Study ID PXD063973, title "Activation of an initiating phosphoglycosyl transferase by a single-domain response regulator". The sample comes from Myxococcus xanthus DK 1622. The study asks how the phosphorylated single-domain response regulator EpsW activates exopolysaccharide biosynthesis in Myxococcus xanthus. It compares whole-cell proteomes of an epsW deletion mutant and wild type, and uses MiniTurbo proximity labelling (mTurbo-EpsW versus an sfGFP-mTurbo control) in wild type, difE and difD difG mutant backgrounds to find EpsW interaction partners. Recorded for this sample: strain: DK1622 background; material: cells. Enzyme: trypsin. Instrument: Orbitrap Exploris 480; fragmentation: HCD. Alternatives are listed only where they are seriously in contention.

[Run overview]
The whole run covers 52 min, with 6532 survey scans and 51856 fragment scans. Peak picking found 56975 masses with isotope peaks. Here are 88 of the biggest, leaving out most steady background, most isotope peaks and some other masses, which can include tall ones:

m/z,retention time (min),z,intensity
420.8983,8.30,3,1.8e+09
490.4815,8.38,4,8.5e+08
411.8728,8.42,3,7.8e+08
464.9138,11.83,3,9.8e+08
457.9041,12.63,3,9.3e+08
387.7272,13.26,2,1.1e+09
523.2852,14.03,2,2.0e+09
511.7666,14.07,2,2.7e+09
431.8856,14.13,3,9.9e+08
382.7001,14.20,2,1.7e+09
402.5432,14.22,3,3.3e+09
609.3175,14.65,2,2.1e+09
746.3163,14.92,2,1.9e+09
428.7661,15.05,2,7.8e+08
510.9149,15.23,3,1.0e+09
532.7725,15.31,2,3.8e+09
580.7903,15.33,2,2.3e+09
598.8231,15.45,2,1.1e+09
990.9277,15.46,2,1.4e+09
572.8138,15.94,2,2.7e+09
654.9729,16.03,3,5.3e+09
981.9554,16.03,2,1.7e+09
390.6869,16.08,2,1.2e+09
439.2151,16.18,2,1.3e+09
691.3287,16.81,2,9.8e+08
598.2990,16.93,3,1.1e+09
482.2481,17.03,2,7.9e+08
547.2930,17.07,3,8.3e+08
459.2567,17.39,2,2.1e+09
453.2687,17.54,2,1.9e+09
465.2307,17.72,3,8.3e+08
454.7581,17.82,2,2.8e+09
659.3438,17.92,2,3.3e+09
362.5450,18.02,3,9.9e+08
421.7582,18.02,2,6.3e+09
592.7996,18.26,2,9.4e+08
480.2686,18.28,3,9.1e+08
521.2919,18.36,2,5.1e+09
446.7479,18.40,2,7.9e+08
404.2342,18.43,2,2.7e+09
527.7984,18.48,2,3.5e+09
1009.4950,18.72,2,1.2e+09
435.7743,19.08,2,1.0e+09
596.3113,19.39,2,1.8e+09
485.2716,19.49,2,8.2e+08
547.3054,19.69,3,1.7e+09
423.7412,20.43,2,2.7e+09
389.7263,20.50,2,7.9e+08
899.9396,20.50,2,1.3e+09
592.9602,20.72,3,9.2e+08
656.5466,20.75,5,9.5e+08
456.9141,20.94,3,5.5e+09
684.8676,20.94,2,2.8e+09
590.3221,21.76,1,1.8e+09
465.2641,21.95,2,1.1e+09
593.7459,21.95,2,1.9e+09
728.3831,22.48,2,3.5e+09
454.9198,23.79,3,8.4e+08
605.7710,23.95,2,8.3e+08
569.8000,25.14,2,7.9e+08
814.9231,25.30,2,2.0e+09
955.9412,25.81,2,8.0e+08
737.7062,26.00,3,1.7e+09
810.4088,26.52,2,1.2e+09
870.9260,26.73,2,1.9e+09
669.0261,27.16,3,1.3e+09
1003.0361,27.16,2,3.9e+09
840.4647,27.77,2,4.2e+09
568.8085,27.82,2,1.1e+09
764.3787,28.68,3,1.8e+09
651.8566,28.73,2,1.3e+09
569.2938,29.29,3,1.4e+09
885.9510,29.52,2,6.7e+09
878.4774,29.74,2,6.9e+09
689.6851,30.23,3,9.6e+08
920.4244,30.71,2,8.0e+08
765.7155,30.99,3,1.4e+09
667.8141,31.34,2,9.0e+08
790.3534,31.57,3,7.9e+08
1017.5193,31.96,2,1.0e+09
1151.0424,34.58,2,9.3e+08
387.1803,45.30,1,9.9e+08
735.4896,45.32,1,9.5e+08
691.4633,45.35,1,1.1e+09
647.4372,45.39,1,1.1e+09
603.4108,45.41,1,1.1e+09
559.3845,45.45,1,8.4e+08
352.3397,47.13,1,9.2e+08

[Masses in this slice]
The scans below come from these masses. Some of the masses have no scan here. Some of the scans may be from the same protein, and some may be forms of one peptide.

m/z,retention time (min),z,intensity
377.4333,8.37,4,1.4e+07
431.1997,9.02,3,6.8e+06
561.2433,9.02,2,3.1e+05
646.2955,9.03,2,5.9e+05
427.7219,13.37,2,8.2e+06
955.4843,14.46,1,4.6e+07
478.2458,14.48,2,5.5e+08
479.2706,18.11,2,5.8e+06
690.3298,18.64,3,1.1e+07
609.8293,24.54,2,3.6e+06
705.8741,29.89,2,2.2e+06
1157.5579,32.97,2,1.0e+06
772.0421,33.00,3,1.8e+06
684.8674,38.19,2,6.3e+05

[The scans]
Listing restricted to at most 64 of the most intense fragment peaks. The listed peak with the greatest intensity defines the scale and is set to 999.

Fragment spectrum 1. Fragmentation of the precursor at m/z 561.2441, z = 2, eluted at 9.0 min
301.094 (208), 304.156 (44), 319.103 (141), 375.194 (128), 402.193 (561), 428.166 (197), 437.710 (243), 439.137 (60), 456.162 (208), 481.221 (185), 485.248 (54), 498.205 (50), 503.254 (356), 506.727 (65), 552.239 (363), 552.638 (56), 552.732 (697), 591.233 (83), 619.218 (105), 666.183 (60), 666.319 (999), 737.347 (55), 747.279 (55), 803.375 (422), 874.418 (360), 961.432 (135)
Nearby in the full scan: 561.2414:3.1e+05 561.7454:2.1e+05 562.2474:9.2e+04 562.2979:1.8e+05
Proposed peptide: C[Carbamidomethyl]SAHYQAER
Confidence: very strong, 99%
From: Vegetative protein (MXAN_2650, Q1D904)
Peak assignments:
301.094 208 b3-H2O
304.156 44 y2
319.103 141 b3
375.194 128 y3
402.193 561 y6++
428.166 197 a4
437.710 243 y7++
439.137 60 none
456.162 208 b4
481.221 185 y8++
485.248 54 y4-H2O
498.205 50 none
503.254 356 y4
506.727 65 none
552.239 363 prec-H2O++
552.638 56 none
552.732 697 prec-NH3++
591.233 83 none
619.218 105 b5
666.183 60 none
666.319 999 y5
737.347 55 none
747.279 55 b6
803.375 422 y6
874.418 360 y7
961.432 135 y8

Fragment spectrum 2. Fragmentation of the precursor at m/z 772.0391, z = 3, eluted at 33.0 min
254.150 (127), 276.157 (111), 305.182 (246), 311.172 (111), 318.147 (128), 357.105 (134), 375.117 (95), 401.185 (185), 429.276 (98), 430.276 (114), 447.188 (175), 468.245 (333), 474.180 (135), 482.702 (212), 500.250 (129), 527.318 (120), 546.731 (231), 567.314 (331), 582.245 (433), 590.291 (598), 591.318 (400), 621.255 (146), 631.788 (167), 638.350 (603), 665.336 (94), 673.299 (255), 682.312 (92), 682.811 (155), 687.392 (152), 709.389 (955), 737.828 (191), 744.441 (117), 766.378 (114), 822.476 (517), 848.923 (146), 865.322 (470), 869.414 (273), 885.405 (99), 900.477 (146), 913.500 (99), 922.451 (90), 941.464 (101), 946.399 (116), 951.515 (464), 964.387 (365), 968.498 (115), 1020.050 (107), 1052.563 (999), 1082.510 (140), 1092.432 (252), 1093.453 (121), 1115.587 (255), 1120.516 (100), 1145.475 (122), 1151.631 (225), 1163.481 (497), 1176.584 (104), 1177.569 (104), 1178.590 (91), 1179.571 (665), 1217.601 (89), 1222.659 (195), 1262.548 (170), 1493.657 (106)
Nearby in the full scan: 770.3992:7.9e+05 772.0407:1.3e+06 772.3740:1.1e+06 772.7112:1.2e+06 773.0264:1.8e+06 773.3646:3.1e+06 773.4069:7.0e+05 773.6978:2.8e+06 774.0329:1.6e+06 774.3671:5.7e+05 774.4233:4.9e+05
Proposed peptide: YGPESSEDVQAVTELAAVYSAK
Confidence: very strong, 99%
From: Uncharacterized protein (MXAN_0716, Q1DED9)
Peak assignments:
254.150 127 none
276.157 111 none
305.182 246 y3
311.172 111 none
318.147 128 b3
357.105 134 none
375.117 95 none
401.185 185 none
429.276 98 none
430.276 114 none
447.188 175 b4
468.245 333 y4
474.180 135 none
482.702 212 none
500.250 129 none
527.318 120 none
546.731 231 none
567.314 331 y5
582.245 433 none
590.291 598 none
591.318 400 none
621.255 146 b6
631.788 167 none
638.350 603 y6
665.336 94 none
673.299 255 none
682.312 92 none
682.811 155 none
687.392 152 none
709.389 955 y7
737.828 191 none
744.441 117 none
766.378 114 none
822.476 517 y8
848.923 146 none
865.322 470 b8
869.414 273 none
885.405 99 none
900.477 146 none
913.500 99 none
922.451 90 none
941.464 101 none
946.399 116 none
951.515 464 y9
964.387 365 b9
968.498 115 none
1020.050 107 none
1052.563 999 y10
1082.510 140 none
1092.432 252 none
1093.453 121 none
1115.587 255 none
1120.516 100 none
1145.475 122 b11-H2O
1151.631 225 y11
1163.481 497 b11
1176.584 104 none
1177.569 104 none
1178.590 91 none
1179.571 665 none
1217.601 89 none
1222.659 195 y12
1262.548 170 b12
1493.657 106 none
Probably mixed in: DDSGVFPGYTVPNVYDPM[Oxidation]ISK (3+), giving b4 375.117, b5 474.180, y5 591.318, y10 1179.571

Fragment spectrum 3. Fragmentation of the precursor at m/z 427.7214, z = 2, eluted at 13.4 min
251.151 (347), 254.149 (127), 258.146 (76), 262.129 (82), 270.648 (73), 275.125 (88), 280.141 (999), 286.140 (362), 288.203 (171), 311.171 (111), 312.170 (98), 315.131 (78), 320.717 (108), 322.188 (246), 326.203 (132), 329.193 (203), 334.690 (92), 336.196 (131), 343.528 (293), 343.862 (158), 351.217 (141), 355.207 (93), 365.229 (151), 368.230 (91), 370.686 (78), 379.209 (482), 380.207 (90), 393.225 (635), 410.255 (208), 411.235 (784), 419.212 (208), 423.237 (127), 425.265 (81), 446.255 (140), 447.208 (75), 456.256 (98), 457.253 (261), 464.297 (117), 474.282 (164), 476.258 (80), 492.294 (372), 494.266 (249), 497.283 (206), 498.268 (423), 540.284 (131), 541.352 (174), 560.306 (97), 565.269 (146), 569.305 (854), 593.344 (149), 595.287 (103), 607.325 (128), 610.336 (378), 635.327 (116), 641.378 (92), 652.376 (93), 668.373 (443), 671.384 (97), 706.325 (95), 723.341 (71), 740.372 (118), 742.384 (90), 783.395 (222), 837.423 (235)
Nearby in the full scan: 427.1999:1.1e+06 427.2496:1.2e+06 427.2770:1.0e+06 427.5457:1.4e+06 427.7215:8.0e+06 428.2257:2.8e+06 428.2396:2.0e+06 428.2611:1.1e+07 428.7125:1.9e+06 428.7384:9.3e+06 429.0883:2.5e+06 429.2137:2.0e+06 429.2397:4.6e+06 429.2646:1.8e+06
Proposed peptide: ADVAAHITG
Confidence: very strong, 99%
From: Biotin/lipoic acid binding domain protein (MXAN_5594, Q1D0U0)
Peak assignments:
251.151 347 none
254.149 127 none
258.146 76 a3
262.129 82 none
270.648 73 none
275.125 88 none
280.141 999 int AAH
286.140 362 b3
288.203 171 none
311.171 111 none
312.170 98 none
315.131 78 none
320.717 108 none
322.188 246 int AHI
326.203 132 none
329.193 203 none
334.690 92 y7++
336.196 131 none
343.528 293 none
343.862 158 none
351.217 141 none
355.207 93 none
365.229 151 none
368.230 91 none
370.686 78 none
379.209 482 int VAAH
380.207 90 none
393.225 635 int AAHI
410.255 208 none
411.235 784 none
419.212 208 prec-NH3++
423.237 127 int AHIT
425.265 81 none
446.255 140 none
447.208 75 none
456.256 98 none
457.253 261 none
464.297 117 none
474.282 164 none
476.258 80 none
492.294 372 none
494.266 249 none
497.283 206 none
498.268 423 y5
540.284 131 none
541.352 174 none
560.306 97 none
565.269 146 b6
569.305 854 y6
593.344 149 none
595.287 103 none
607.325 128 none
610.336 378 none
635.327 116 none
641.378 92 none
652.376 93 none
668.373 443 y7
671.384 97 none
706.325 95 none
723.341 71 none
740.372 118 none
742.384 90 none
783.395 222 y8
837.423 235 none

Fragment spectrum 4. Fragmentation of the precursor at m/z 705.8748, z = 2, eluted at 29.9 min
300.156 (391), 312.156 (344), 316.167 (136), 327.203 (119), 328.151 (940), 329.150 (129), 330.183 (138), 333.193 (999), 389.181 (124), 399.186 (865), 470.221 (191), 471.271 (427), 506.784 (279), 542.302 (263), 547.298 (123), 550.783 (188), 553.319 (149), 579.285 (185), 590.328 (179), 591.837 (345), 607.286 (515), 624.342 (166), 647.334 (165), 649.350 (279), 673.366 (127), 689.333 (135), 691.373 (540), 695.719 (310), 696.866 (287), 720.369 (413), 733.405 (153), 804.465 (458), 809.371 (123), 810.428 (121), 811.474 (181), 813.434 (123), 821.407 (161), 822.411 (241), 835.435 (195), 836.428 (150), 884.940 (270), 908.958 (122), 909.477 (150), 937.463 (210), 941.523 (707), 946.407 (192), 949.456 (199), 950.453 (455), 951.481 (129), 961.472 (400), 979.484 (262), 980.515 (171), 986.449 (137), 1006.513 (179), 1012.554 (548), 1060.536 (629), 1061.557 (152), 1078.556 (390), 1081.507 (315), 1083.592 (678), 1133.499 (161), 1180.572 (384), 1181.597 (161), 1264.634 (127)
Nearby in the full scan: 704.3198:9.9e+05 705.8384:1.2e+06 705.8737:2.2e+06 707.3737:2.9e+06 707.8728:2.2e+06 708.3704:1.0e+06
Proposed peptide: [Acetyl]-ADVAAHITGTVWK
Confidence: very strong, 99%
From: Biotin/lipoic acid binding domain protein (MXAN_5594, Q1D0U0)
Peak assignments:
300.156 391 a3
312.156 344 none
316.167 136 y2-NH3
327.203 119 none
328.151 940 b3
329.150 129 none
330.183 138 none
333.193 999 y2
389.181 124 none
399.186 865 b4
470.221 191 b5
471.271 427 y8++
506.784 279 y9++
542.302 263 y10++
547.298 123 none
550.783 188 none
553.319 149 none
579.285 185 a6
590.328 179 y5
591.837 345 y11++
607.286 515 b6
624.342 166 none
647.334 165 none
649.350 279 y12++
673.366 127 y6-H2O
689.333 135 none
691.373 540 y6
695.719 310 none
696.866 287 prec-H2O++
720.369 413 b7
733.405 153 none
804.465 458 y7
809.371 123 none
810.428 121 none
811.474 181 none
813.434 123 none
821.407 161 b8
822.411 241 none
835.435 195 none
836.428 150 none
884.940 270 none
908.958 122 none
909.477 150 none
937.463 210 none
941.523 707 y8
946.407 192 none
949.456 199 none
950.453 455 none
951.481 129 none
961.472 400 b10-H2O
979.484 262 b10
980.515 171 none
986.449 137 none
1006.513 179 none
1012.554 548 y9
1060.536 629 b11-H2O
1061.557 152 none
1078.556 390 b11
1081.507 315 none
1083.592 678 y10
1133.499 161 none
1180.572 384 none
1181.597 161 none
1264.634 127 b12

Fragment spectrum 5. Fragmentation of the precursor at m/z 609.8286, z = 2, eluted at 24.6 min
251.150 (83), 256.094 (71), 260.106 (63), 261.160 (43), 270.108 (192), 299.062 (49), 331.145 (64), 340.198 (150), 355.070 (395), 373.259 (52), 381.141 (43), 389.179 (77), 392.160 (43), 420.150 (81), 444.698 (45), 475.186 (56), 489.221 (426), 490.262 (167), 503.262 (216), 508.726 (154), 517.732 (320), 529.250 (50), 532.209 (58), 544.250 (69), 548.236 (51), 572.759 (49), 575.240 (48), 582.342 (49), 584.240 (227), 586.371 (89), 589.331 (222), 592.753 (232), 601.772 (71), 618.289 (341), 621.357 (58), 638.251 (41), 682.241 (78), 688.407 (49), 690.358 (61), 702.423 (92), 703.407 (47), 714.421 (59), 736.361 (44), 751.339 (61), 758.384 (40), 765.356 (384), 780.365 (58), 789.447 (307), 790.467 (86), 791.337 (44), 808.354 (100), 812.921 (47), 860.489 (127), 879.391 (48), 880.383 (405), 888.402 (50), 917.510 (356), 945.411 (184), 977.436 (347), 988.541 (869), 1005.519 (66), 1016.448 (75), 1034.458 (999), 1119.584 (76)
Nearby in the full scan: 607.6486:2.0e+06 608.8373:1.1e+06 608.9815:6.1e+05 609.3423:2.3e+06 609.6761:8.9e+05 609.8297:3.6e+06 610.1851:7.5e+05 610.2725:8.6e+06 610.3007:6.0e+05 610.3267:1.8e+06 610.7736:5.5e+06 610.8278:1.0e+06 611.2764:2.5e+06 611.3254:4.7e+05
Proposed peptide: VMAGASLVSLDR
Confidence: very strong, 99%
From: Vegetative protein (MXAN_2650, Q1D904)
Peak assignments:
251.150 83 none
256.094 71 none
260.106 63 int MAG
261.160 43 none
270.108 192 none
299.062 49 none
331.145 64 int MAGA
340.198 150 none
355.070 395 none
373.259 52 none
381.141 43 none
389.179 77 none
392.160 43 none
420.150 81 none
444.698 45 none
475.186 56 none
489.221 426 none
490.262 167 y4
503.262 216 none
508.726 154 none
517.732 320 none
529.250 50 none
532.209 58 none
544.250 69 none
548.236 51 none
572.759 49 none
575.240 48 none
582.342 49 none
584.240 227 none
586.371 89 none
589.331 222 y5
592.753 232 none
601.772 71 none
618.289 341 none
621.357 58 none
638.251 41 none
682.241 78 none
688.407 49 none
690.358 61 none
702.423 92 y6
703.407 47 none
714.421 59 none
736.361 44 none
751.339 61 none
758.384 40 none
765.356 384 none
780.365 58 none
789.447 307 y7
790.467 86 none
791.337 44 none
808.354 100 none
812.921 47 none
860.489 127 y8
879.391 48 none
880.383 405 none
888.402 50 none
917.510 356 y9
945.411 184 none
977.436 347 none
988.541 869 y10
1005.519 66 none
1016.448 75 none
1034.458 999 none
1119.584 76 y11

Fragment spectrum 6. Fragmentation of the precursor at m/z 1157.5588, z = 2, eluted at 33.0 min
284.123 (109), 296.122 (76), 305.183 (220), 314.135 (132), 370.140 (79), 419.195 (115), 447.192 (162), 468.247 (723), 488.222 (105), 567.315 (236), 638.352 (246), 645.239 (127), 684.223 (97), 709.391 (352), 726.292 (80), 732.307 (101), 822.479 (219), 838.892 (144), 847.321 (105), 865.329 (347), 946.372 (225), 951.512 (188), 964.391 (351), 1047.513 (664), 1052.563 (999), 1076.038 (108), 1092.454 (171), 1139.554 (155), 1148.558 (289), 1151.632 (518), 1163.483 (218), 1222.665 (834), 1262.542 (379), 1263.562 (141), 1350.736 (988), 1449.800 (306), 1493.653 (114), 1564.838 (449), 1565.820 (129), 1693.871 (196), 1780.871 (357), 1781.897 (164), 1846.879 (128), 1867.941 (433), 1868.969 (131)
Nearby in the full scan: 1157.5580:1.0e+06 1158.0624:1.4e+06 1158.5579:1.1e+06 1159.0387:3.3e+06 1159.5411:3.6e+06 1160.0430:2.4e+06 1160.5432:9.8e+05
The same neutral mass as scan 2, in a different charge state and at about the same time. Shared peaks include scan 2's y5, y6, y7, y8, y9, y10, y11 and y12.
Proposed peptide: YGPESSEDVQAVTELAAVYSAK
Confidence: very strong, 99%
From: Uncharacterized protein (MXAN_0716, Q1DED9)
Peak assignments:
284.123 109 int GPE
296.122 76 none
305.183 220 y3
314.135 132 int PES
370.140 79 none
419.195 115 a4
447.192 162 b4
468.247 723 y4
488.222 105 none
567.315 236 y5
638.352 246 y6
645.239 127 int PESSED
684.223 97 none
709.391 352 y7
726.292 80 none
732.307 101 none
822.479 219 y8
838.892 144 none
847.321 105 b8-H2O
865.329 347 b8
946.372 225 b9-H2O
951.512 188 y9
964.391 351 b9
1047.513 664 y20++
1052.563 999 y10
1076.038 108 y21++
1092.454 171 b10
1139.554 155 none
1148.558 289 prec-H2O++
1151.632 518 y11
1163.483 218 b11
1222.665 834 y12
1262.542 379 b12
1263.562 141 none
1350.736 988 y13
1449.800 306 y14
1493.653 114 none
1564.838 449 y15
1565.820 129 none
1693.871 196 y16
1780.871 357 y17
1781.897 164 none
1846.879 128 b18
1867.941 433 y18
1868.969 131 none

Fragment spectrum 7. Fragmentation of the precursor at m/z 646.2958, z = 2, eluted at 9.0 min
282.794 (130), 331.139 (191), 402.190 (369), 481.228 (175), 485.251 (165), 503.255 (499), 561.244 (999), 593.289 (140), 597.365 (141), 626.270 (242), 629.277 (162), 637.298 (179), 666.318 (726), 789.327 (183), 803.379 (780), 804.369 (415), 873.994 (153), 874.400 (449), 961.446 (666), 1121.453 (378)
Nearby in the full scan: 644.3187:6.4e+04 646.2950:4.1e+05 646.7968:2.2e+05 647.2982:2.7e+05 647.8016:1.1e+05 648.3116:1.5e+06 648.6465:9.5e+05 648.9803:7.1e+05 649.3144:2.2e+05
Against scan 1, the neutral mass is about 170.10 Da heavier. The two peak together, so the shorter may have broken off the longer in the ion source. The peaks in common include scan 1's y4, y5, y6, y6++, y7, y8 and y8++. Moved by the same mass: that scan's b4 to 626.270 (b6 here), b5 to 789.327 (b7 here).
Proposed peptide: GLC[Carbamidomethyl]SAHYQAER
Confidence: very strong, 99%
From: Vegetative protein (MXAN_2650, Q1D904)
Peak assignments:
282.794 130 none
331.139 191 b3
402.190 369 y6++
481.228 175 y8++
485.251 165 y4-H2O
503.255 499 y4
561.244 999 y9++
593.289 140 none
597.365 141 none
626.270 242 b6
629.277 162 none
637.298 179 prec-H2O++
666.318 726 y5
789.327 183 b7
803.379 780 y6
804.369 415 none
873.994 153 none
874.400 449 y7
961.446 666 y8
1121.453 378 none

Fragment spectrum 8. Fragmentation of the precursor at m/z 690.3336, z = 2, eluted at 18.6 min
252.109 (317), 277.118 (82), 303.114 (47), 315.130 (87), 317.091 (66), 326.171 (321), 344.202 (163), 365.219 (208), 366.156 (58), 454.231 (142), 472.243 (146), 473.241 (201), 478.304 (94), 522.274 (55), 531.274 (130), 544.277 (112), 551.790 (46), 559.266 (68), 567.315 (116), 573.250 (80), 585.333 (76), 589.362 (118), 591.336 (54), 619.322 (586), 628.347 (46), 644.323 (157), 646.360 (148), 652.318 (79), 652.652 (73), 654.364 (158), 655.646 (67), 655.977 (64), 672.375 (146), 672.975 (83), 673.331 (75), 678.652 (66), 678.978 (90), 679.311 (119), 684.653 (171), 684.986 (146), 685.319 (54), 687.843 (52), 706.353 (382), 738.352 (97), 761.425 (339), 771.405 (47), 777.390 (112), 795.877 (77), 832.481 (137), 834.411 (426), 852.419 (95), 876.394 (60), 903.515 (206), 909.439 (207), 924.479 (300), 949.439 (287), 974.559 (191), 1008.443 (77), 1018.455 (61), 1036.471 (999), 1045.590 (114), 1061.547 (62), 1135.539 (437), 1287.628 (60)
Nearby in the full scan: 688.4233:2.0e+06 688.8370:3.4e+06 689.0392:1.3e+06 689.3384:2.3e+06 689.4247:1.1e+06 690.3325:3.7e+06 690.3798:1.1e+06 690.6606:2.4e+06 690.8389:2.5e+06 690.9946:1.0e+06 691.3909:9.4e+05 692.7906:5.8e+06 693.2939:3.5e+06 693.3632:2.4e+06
Proposed peptide: MLVSDGASPPSYR
Confidence: very strong, 99%
From: Uncharacterized protein (MXAN_0716, Q1DED9)
Peak assignments:
252.109 317 none
277.118 82 none
303.114 47 none
315.130 87 none
317.091 66 none
326.171 321 none
344.202 163 b3
365.219 208 none
366.156 58 none
454.231 142 none
472.243 146 none
473.241 201 none
478.304 94 none
522.274 55 y4
531.274 130 none
544.277 112 none
551.790 46 none
559.266 68 y11-H2O++
567.315 116 none
573.250 80 none
585.333 76 none
589.362 118 none
591.336 54 none
619.322 586 y5
628.347 46 none
644.323 157 none
646.360 148 none
652.318 79 none
652.652 73 none
654.364 158 none
655.646 67 none
655.977 64 none
672.375 146 none
672.975 83 none
673.331 75 none
678.652 66 none
678.978 90 none
679.311 119 none
684.653 171 none
684.986 146 none
685.319 54 none
687.843 52 none
706.353 382 y6
738.352 97 none
761.425 339 none
771.405 47 none
777.390 112 y7
795.877 77 none
832.481 137 none
834.411 426 y8
852.419 95 none
876.394 60 none
903.515 206 none
909.439 207 none
924.479 300 none
949.439 287 y9
974.559 191 none
1008.443 77 none
1018.455 61 y10-H2O
1036.471 999 y10
1045.590 114 none
1061.547 62 none
1135.539 437 y11
1287.628 60 none

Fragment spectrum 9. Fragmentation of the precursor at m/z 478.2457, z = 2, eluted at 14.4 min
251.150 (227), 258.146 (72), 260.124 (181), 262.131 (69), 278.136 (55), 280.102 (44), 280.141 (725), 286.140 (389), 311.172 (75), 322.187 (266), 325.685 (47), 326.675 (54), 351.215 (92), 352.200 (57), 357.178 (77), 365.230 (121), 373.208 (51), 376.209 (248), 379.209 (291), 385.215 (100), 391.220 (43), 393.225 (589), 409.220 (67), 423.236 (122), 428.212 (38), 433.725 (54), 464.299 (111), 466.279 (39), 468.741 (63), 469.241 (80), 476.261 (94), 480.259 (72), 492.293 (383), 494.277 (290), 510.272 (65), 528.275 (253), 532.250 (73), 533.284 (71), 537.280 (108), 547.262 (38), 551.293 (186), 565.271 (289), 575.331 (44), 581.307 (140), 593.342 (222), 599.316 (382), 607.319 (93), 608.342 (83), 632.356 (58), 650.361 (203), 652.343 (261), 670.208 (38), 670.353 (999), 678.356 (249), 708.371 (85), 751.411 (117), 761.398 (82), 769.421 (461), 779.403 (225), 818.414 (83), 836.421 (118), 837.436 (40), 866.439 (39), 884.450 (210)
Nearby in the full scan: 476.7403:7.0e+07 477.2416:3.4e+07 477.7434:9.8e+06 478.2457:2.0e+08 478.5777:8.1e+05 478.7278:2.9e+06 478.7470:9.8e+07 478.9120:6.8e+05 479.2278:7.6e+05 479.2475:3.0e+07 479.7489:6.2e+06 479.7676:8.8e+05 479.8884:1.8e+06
Against scan 3, this peptide measures about 101.05 Da heavier. Shared peaks include scan 3's b3 and b6. Shifted by that mass, divided by the ion's charge: scan 3's y5 to 599.316 (y6 here), y6 to 670.353 (y7 here), y7 to 769.421 (y8 here), y7++ to 385.215 (y8++ here), y8 to 884.450 (y9 here).
Proposed peptide: ADVAAHITGT
Confidence: very strong, 99%
From: Biotin/lipoic acid binding domain protein (MXAN_5594, Q1D0U0)
Peak assignments:
251.150 227 int HI
258.146 72 a3
260.124 181 y3-H2O
262.131 69 none
278.136 55 y3
280.102 44 none
280.141 725 int AAH
286.140 389 b3
311.172 75 none
322.187 266 int AHI
325.685 47 none
326.675 54 y7-H2O++
351.215 92 none
352.200 57 int HIT
357.178 77 b4
365.230 121 none
373.208 51 y4-H2O
376.209 248 y8-H2O++
379.209 291 int VAAH
385.215 100 y8++
391.220 43 y4
393.225 589 int AAHI
409.220 67 int HITG
423.236 122 int AHIT
428.212 38 b5
433.725 54 y9-H2O++
464.299 111 none
466.279 39 none
468.741 63 none
469.241 80 prec-H2O++
476.261 94 none
480.259 72 none
492.293 383 none
494.277 290 none
510.272 65 y5-H2O
528.275 253 y5
532.250 73 none
533.284 71 none
537.280 108 a6
547.262 38 b6-H2O
551.293 186 none
565.271 289 b6
575.331 44 none
581.307 140 y6-H2O
593.342 222 none
599.316 382 y6
607.319 93 none
608.342 83 none
632.356 58 none
650.361 203 a7
652.343 261 y7-H2O
670.208 38 none
670.353 999 y7
678.356 249 b7
708.371 85 none
751.411 117 y8-H2O
761.398 82 b8-H2O
769.421 461 y8
779.403 225 b8
818.414 83 b9-H2O
836.421 118 b9
837.436 40 none
866.439 39 y9-H2O
884.450 210 y9

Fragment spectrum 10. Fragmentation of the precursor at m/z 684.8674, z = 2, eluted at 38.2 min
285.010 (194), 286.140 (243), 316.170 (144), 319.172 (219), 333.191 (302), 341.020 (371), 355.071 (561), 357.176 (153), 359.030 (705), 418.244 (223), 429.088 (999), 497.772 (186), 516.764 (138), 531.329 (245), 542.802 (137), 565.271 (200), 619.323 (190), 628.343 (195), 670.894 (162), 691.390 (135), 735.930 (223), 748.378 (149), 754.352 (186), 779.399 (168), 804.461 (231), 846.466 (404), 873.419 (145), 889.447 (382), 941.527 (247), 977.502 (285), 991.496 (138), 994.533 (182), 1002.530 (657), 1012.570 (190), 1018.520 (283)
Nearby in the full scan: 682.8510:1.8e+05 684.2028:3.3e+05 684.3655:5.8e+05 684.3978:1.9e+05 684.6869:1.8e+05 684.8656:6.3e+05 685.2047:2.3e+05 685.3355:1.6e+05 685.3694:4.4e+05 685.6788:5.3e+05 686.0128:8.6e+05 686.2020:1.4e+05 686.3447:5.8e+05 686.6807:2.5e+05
Relative to scan 4, this peptide measures about 42.01 Da lighter. Recurring here: that scan's y2, y6, y7, y8 and y9. Shifted by that mass: that scan's b3 to 286.140, b4 to 357.176, b6 to 565.271, b8 to 779.399.
Proposed peptide: ADVAAHITGTVWK
Confidence: very strong, 99%
From: Biotin/lipoic acid binding domain protein (MXAN_5594, Q1D0U0)
Peak assignments:
285.010 194 none
286.140 243 b3
316.170 144 y2-NH3
319.172 219 none
333.191 302 y2
341.020 371 none
355.071 561 none
357.176 153 b4
359.030 705 none
418.244 223 none
429.088 999 none
497.772 186 y9-H2O++
516.764 138 none
531.329 245 none
542.802 137 none
565.271 200 b6
619.323 190 none
628.343 195 none
670.894 162 none
691.390 135 y6
735.930 223 none
748.378 149 none
754.352 186 none
779.399 168 b8
804.461 231 y7
846.466 404 none
873.419 145 none
889.447 382 none
941.527 247 y8
977.502 285 none
991.496 138 none
994.533 182 y9-H2O
1002.530 657 none
1012.570 190 y9
1018.520 283 b11-H2O
Probably mixed in: TVYDFQPNLMSDLLVSGR (3+), giving y3 319.172, y4 418.244, y5 531.329, y8 846.466, y9 977.502

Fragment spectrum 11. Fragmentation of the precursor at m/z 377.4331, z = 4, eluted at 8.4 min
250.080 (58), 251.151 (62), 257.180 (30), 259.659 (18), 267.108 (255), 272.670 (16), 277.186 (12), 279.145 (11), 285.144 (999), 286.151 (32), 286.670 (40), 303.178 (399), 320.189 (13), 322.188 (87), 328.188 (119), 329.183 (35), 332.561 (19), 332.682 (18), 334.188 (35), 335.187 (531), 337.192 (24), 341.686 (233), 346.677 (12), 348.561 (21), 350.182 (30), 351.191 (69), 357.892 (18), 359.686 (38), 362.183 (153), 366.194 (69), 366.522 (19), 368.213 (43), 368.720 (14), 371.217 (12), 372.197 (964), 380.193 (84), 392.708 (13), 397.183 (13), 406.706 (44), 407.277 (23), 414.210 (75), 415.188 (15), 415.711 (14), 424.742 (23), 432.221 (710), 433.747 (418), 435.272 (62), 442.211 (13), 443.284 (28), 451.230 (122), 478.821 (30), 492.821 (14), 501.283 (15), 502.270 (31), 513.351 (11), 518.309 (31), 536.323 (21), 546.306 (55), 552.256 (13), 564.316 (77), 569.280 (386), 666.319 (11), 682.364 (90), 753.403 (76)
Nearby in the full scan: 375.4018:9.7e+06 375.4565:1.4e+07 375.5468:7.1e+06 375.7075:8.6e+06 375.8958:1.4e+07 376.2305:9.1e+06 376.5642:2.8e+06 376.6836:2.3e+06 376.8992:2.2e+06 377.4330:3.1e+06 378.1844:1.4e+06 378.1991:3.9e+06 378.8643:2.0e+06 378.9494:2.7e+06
Proposed peptide: DGEFVEFIHEGAR isolated at M+1
Confidence: moderate, 80%
Peak assignments:
250.080 58 none
251.151 62 int IH
257.180 30 none
259.659 18 none
267.108 255 none
272.670 16 none
277.186 12 none
279.145 11 none
285.144 999 y5++
286.151 32 y3-NH3
286.670 40 none
303.178 399 y3
320.189 13 none
322.188 87 none
328.188 119 none
329.183 35 none
332.561 19 none
332.682 18 y6-H2O++
334.188 35 none
335.187 531 none
337.192 24 none
341.686 233 y6++
346.677 12 none
348.561 21 none
350.182 30 none
351.191 69 none
357.892 18 none
359.686 38 none
362.183 153 none
366.194 69 none
366.522 19 none
368.213 43 none
368.720 14 none
371.217 12 none
372.197 964 none
380.193 84 none
392.708 13 none
397.183 13 none
406.706 44 y7-NH3++
407.277 23 none
414.210 75 y4-H2O
415.188 15 none
415.711 14 none
424.742 23 none
432.221 710 y4
433.747 418 none
435.272 62 none
442.211 13 none
443.284 28 none
451.230 122 none
478.821 30 none
492.821 14 none
501.283 15 none
502.270 31 none
513.351 11 none
518.309 31 none
536.323 21 none
546.306 55 none
552.256 13 y5-NH3
564.316 77 none
569.280 386 y5
666.319 11 none
682.364 90 y6
753.403 76 none
Probably mixed in: EHIAIHEAGR (3+), giving b2 267.108, b3 380.193, b4 451.230, b5 564.316, y7 753.403

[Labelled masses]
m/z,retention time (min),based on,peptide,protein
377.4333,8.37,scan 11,DGEFVEFIHEGAR isolated at M+1 (uncertain),-
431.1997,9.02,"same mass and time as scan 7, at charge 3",GLC[Carbamidomethyl]SAHYQAER,Vegetative protein (Q1D904)
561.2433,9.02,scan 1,C[Carbamidomethyl]SAHYQAER,Vegetative protein (Q1D904)
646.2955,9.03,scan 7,GLC[Carbamidomethyl]SAHYQAER,Vegetative protein (Q1D904)
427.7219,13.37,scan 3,ADVAAHITG,Biotin/lipoic acid binding domain protein (Q1D0U0)
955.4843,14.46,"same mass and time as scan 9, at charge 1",ADVAAHITGT,Biotin/lipoic acid binding domain protein (Q1D0U0)
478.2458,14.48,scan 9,ADVAAHITGT,Biotin/lipoic acid binding domain protein (Q1D0U0)
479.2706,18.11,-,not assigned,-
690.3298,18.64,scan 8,MLVSDGASPPSYR,Uncharacterized protein (Q1DED9)
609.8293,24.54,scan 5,VMAGASLVSLDR,Vegetative protein (Q1D904)
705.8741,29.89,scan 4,[Acetyl]-ADVAAHITGTVWK,Biotin/lipoic acid binding domain protein (Q1D0U0)
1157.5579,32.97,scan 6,YGPESSEDVQAVTELAAVYSAK,Uncharacterized protein (Q1DED9)
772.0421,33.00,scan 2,YGPESSEDVQAVTELAAVYSAK,Uncharacterized protein (Q1DED9)
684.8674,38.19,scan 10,ADVAAHITGTVWK,Biotin/lipoic acid binding domain protein (Q1D0U0)

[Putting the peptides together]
- Scans 1, 5 and 7: 3 peptides of Vegetative protein (MXAN_2650, Q1D904). These scans cover residues 65-76 and 91-101 of its 111 residues.
- Scans 2, 6 and 8: 2 peptides of Uncharacterized protein (MXAN_0716, Q1DED9). These scans cover residues 66-100 of its 133 residues.
- Scans 3, 4, 9 and 10: 3 peptides of Biotin/lipoic acid binding domain protein (MXAN_5594, Q1D0U0). These scans cover residues 2-14 of its 70 residues.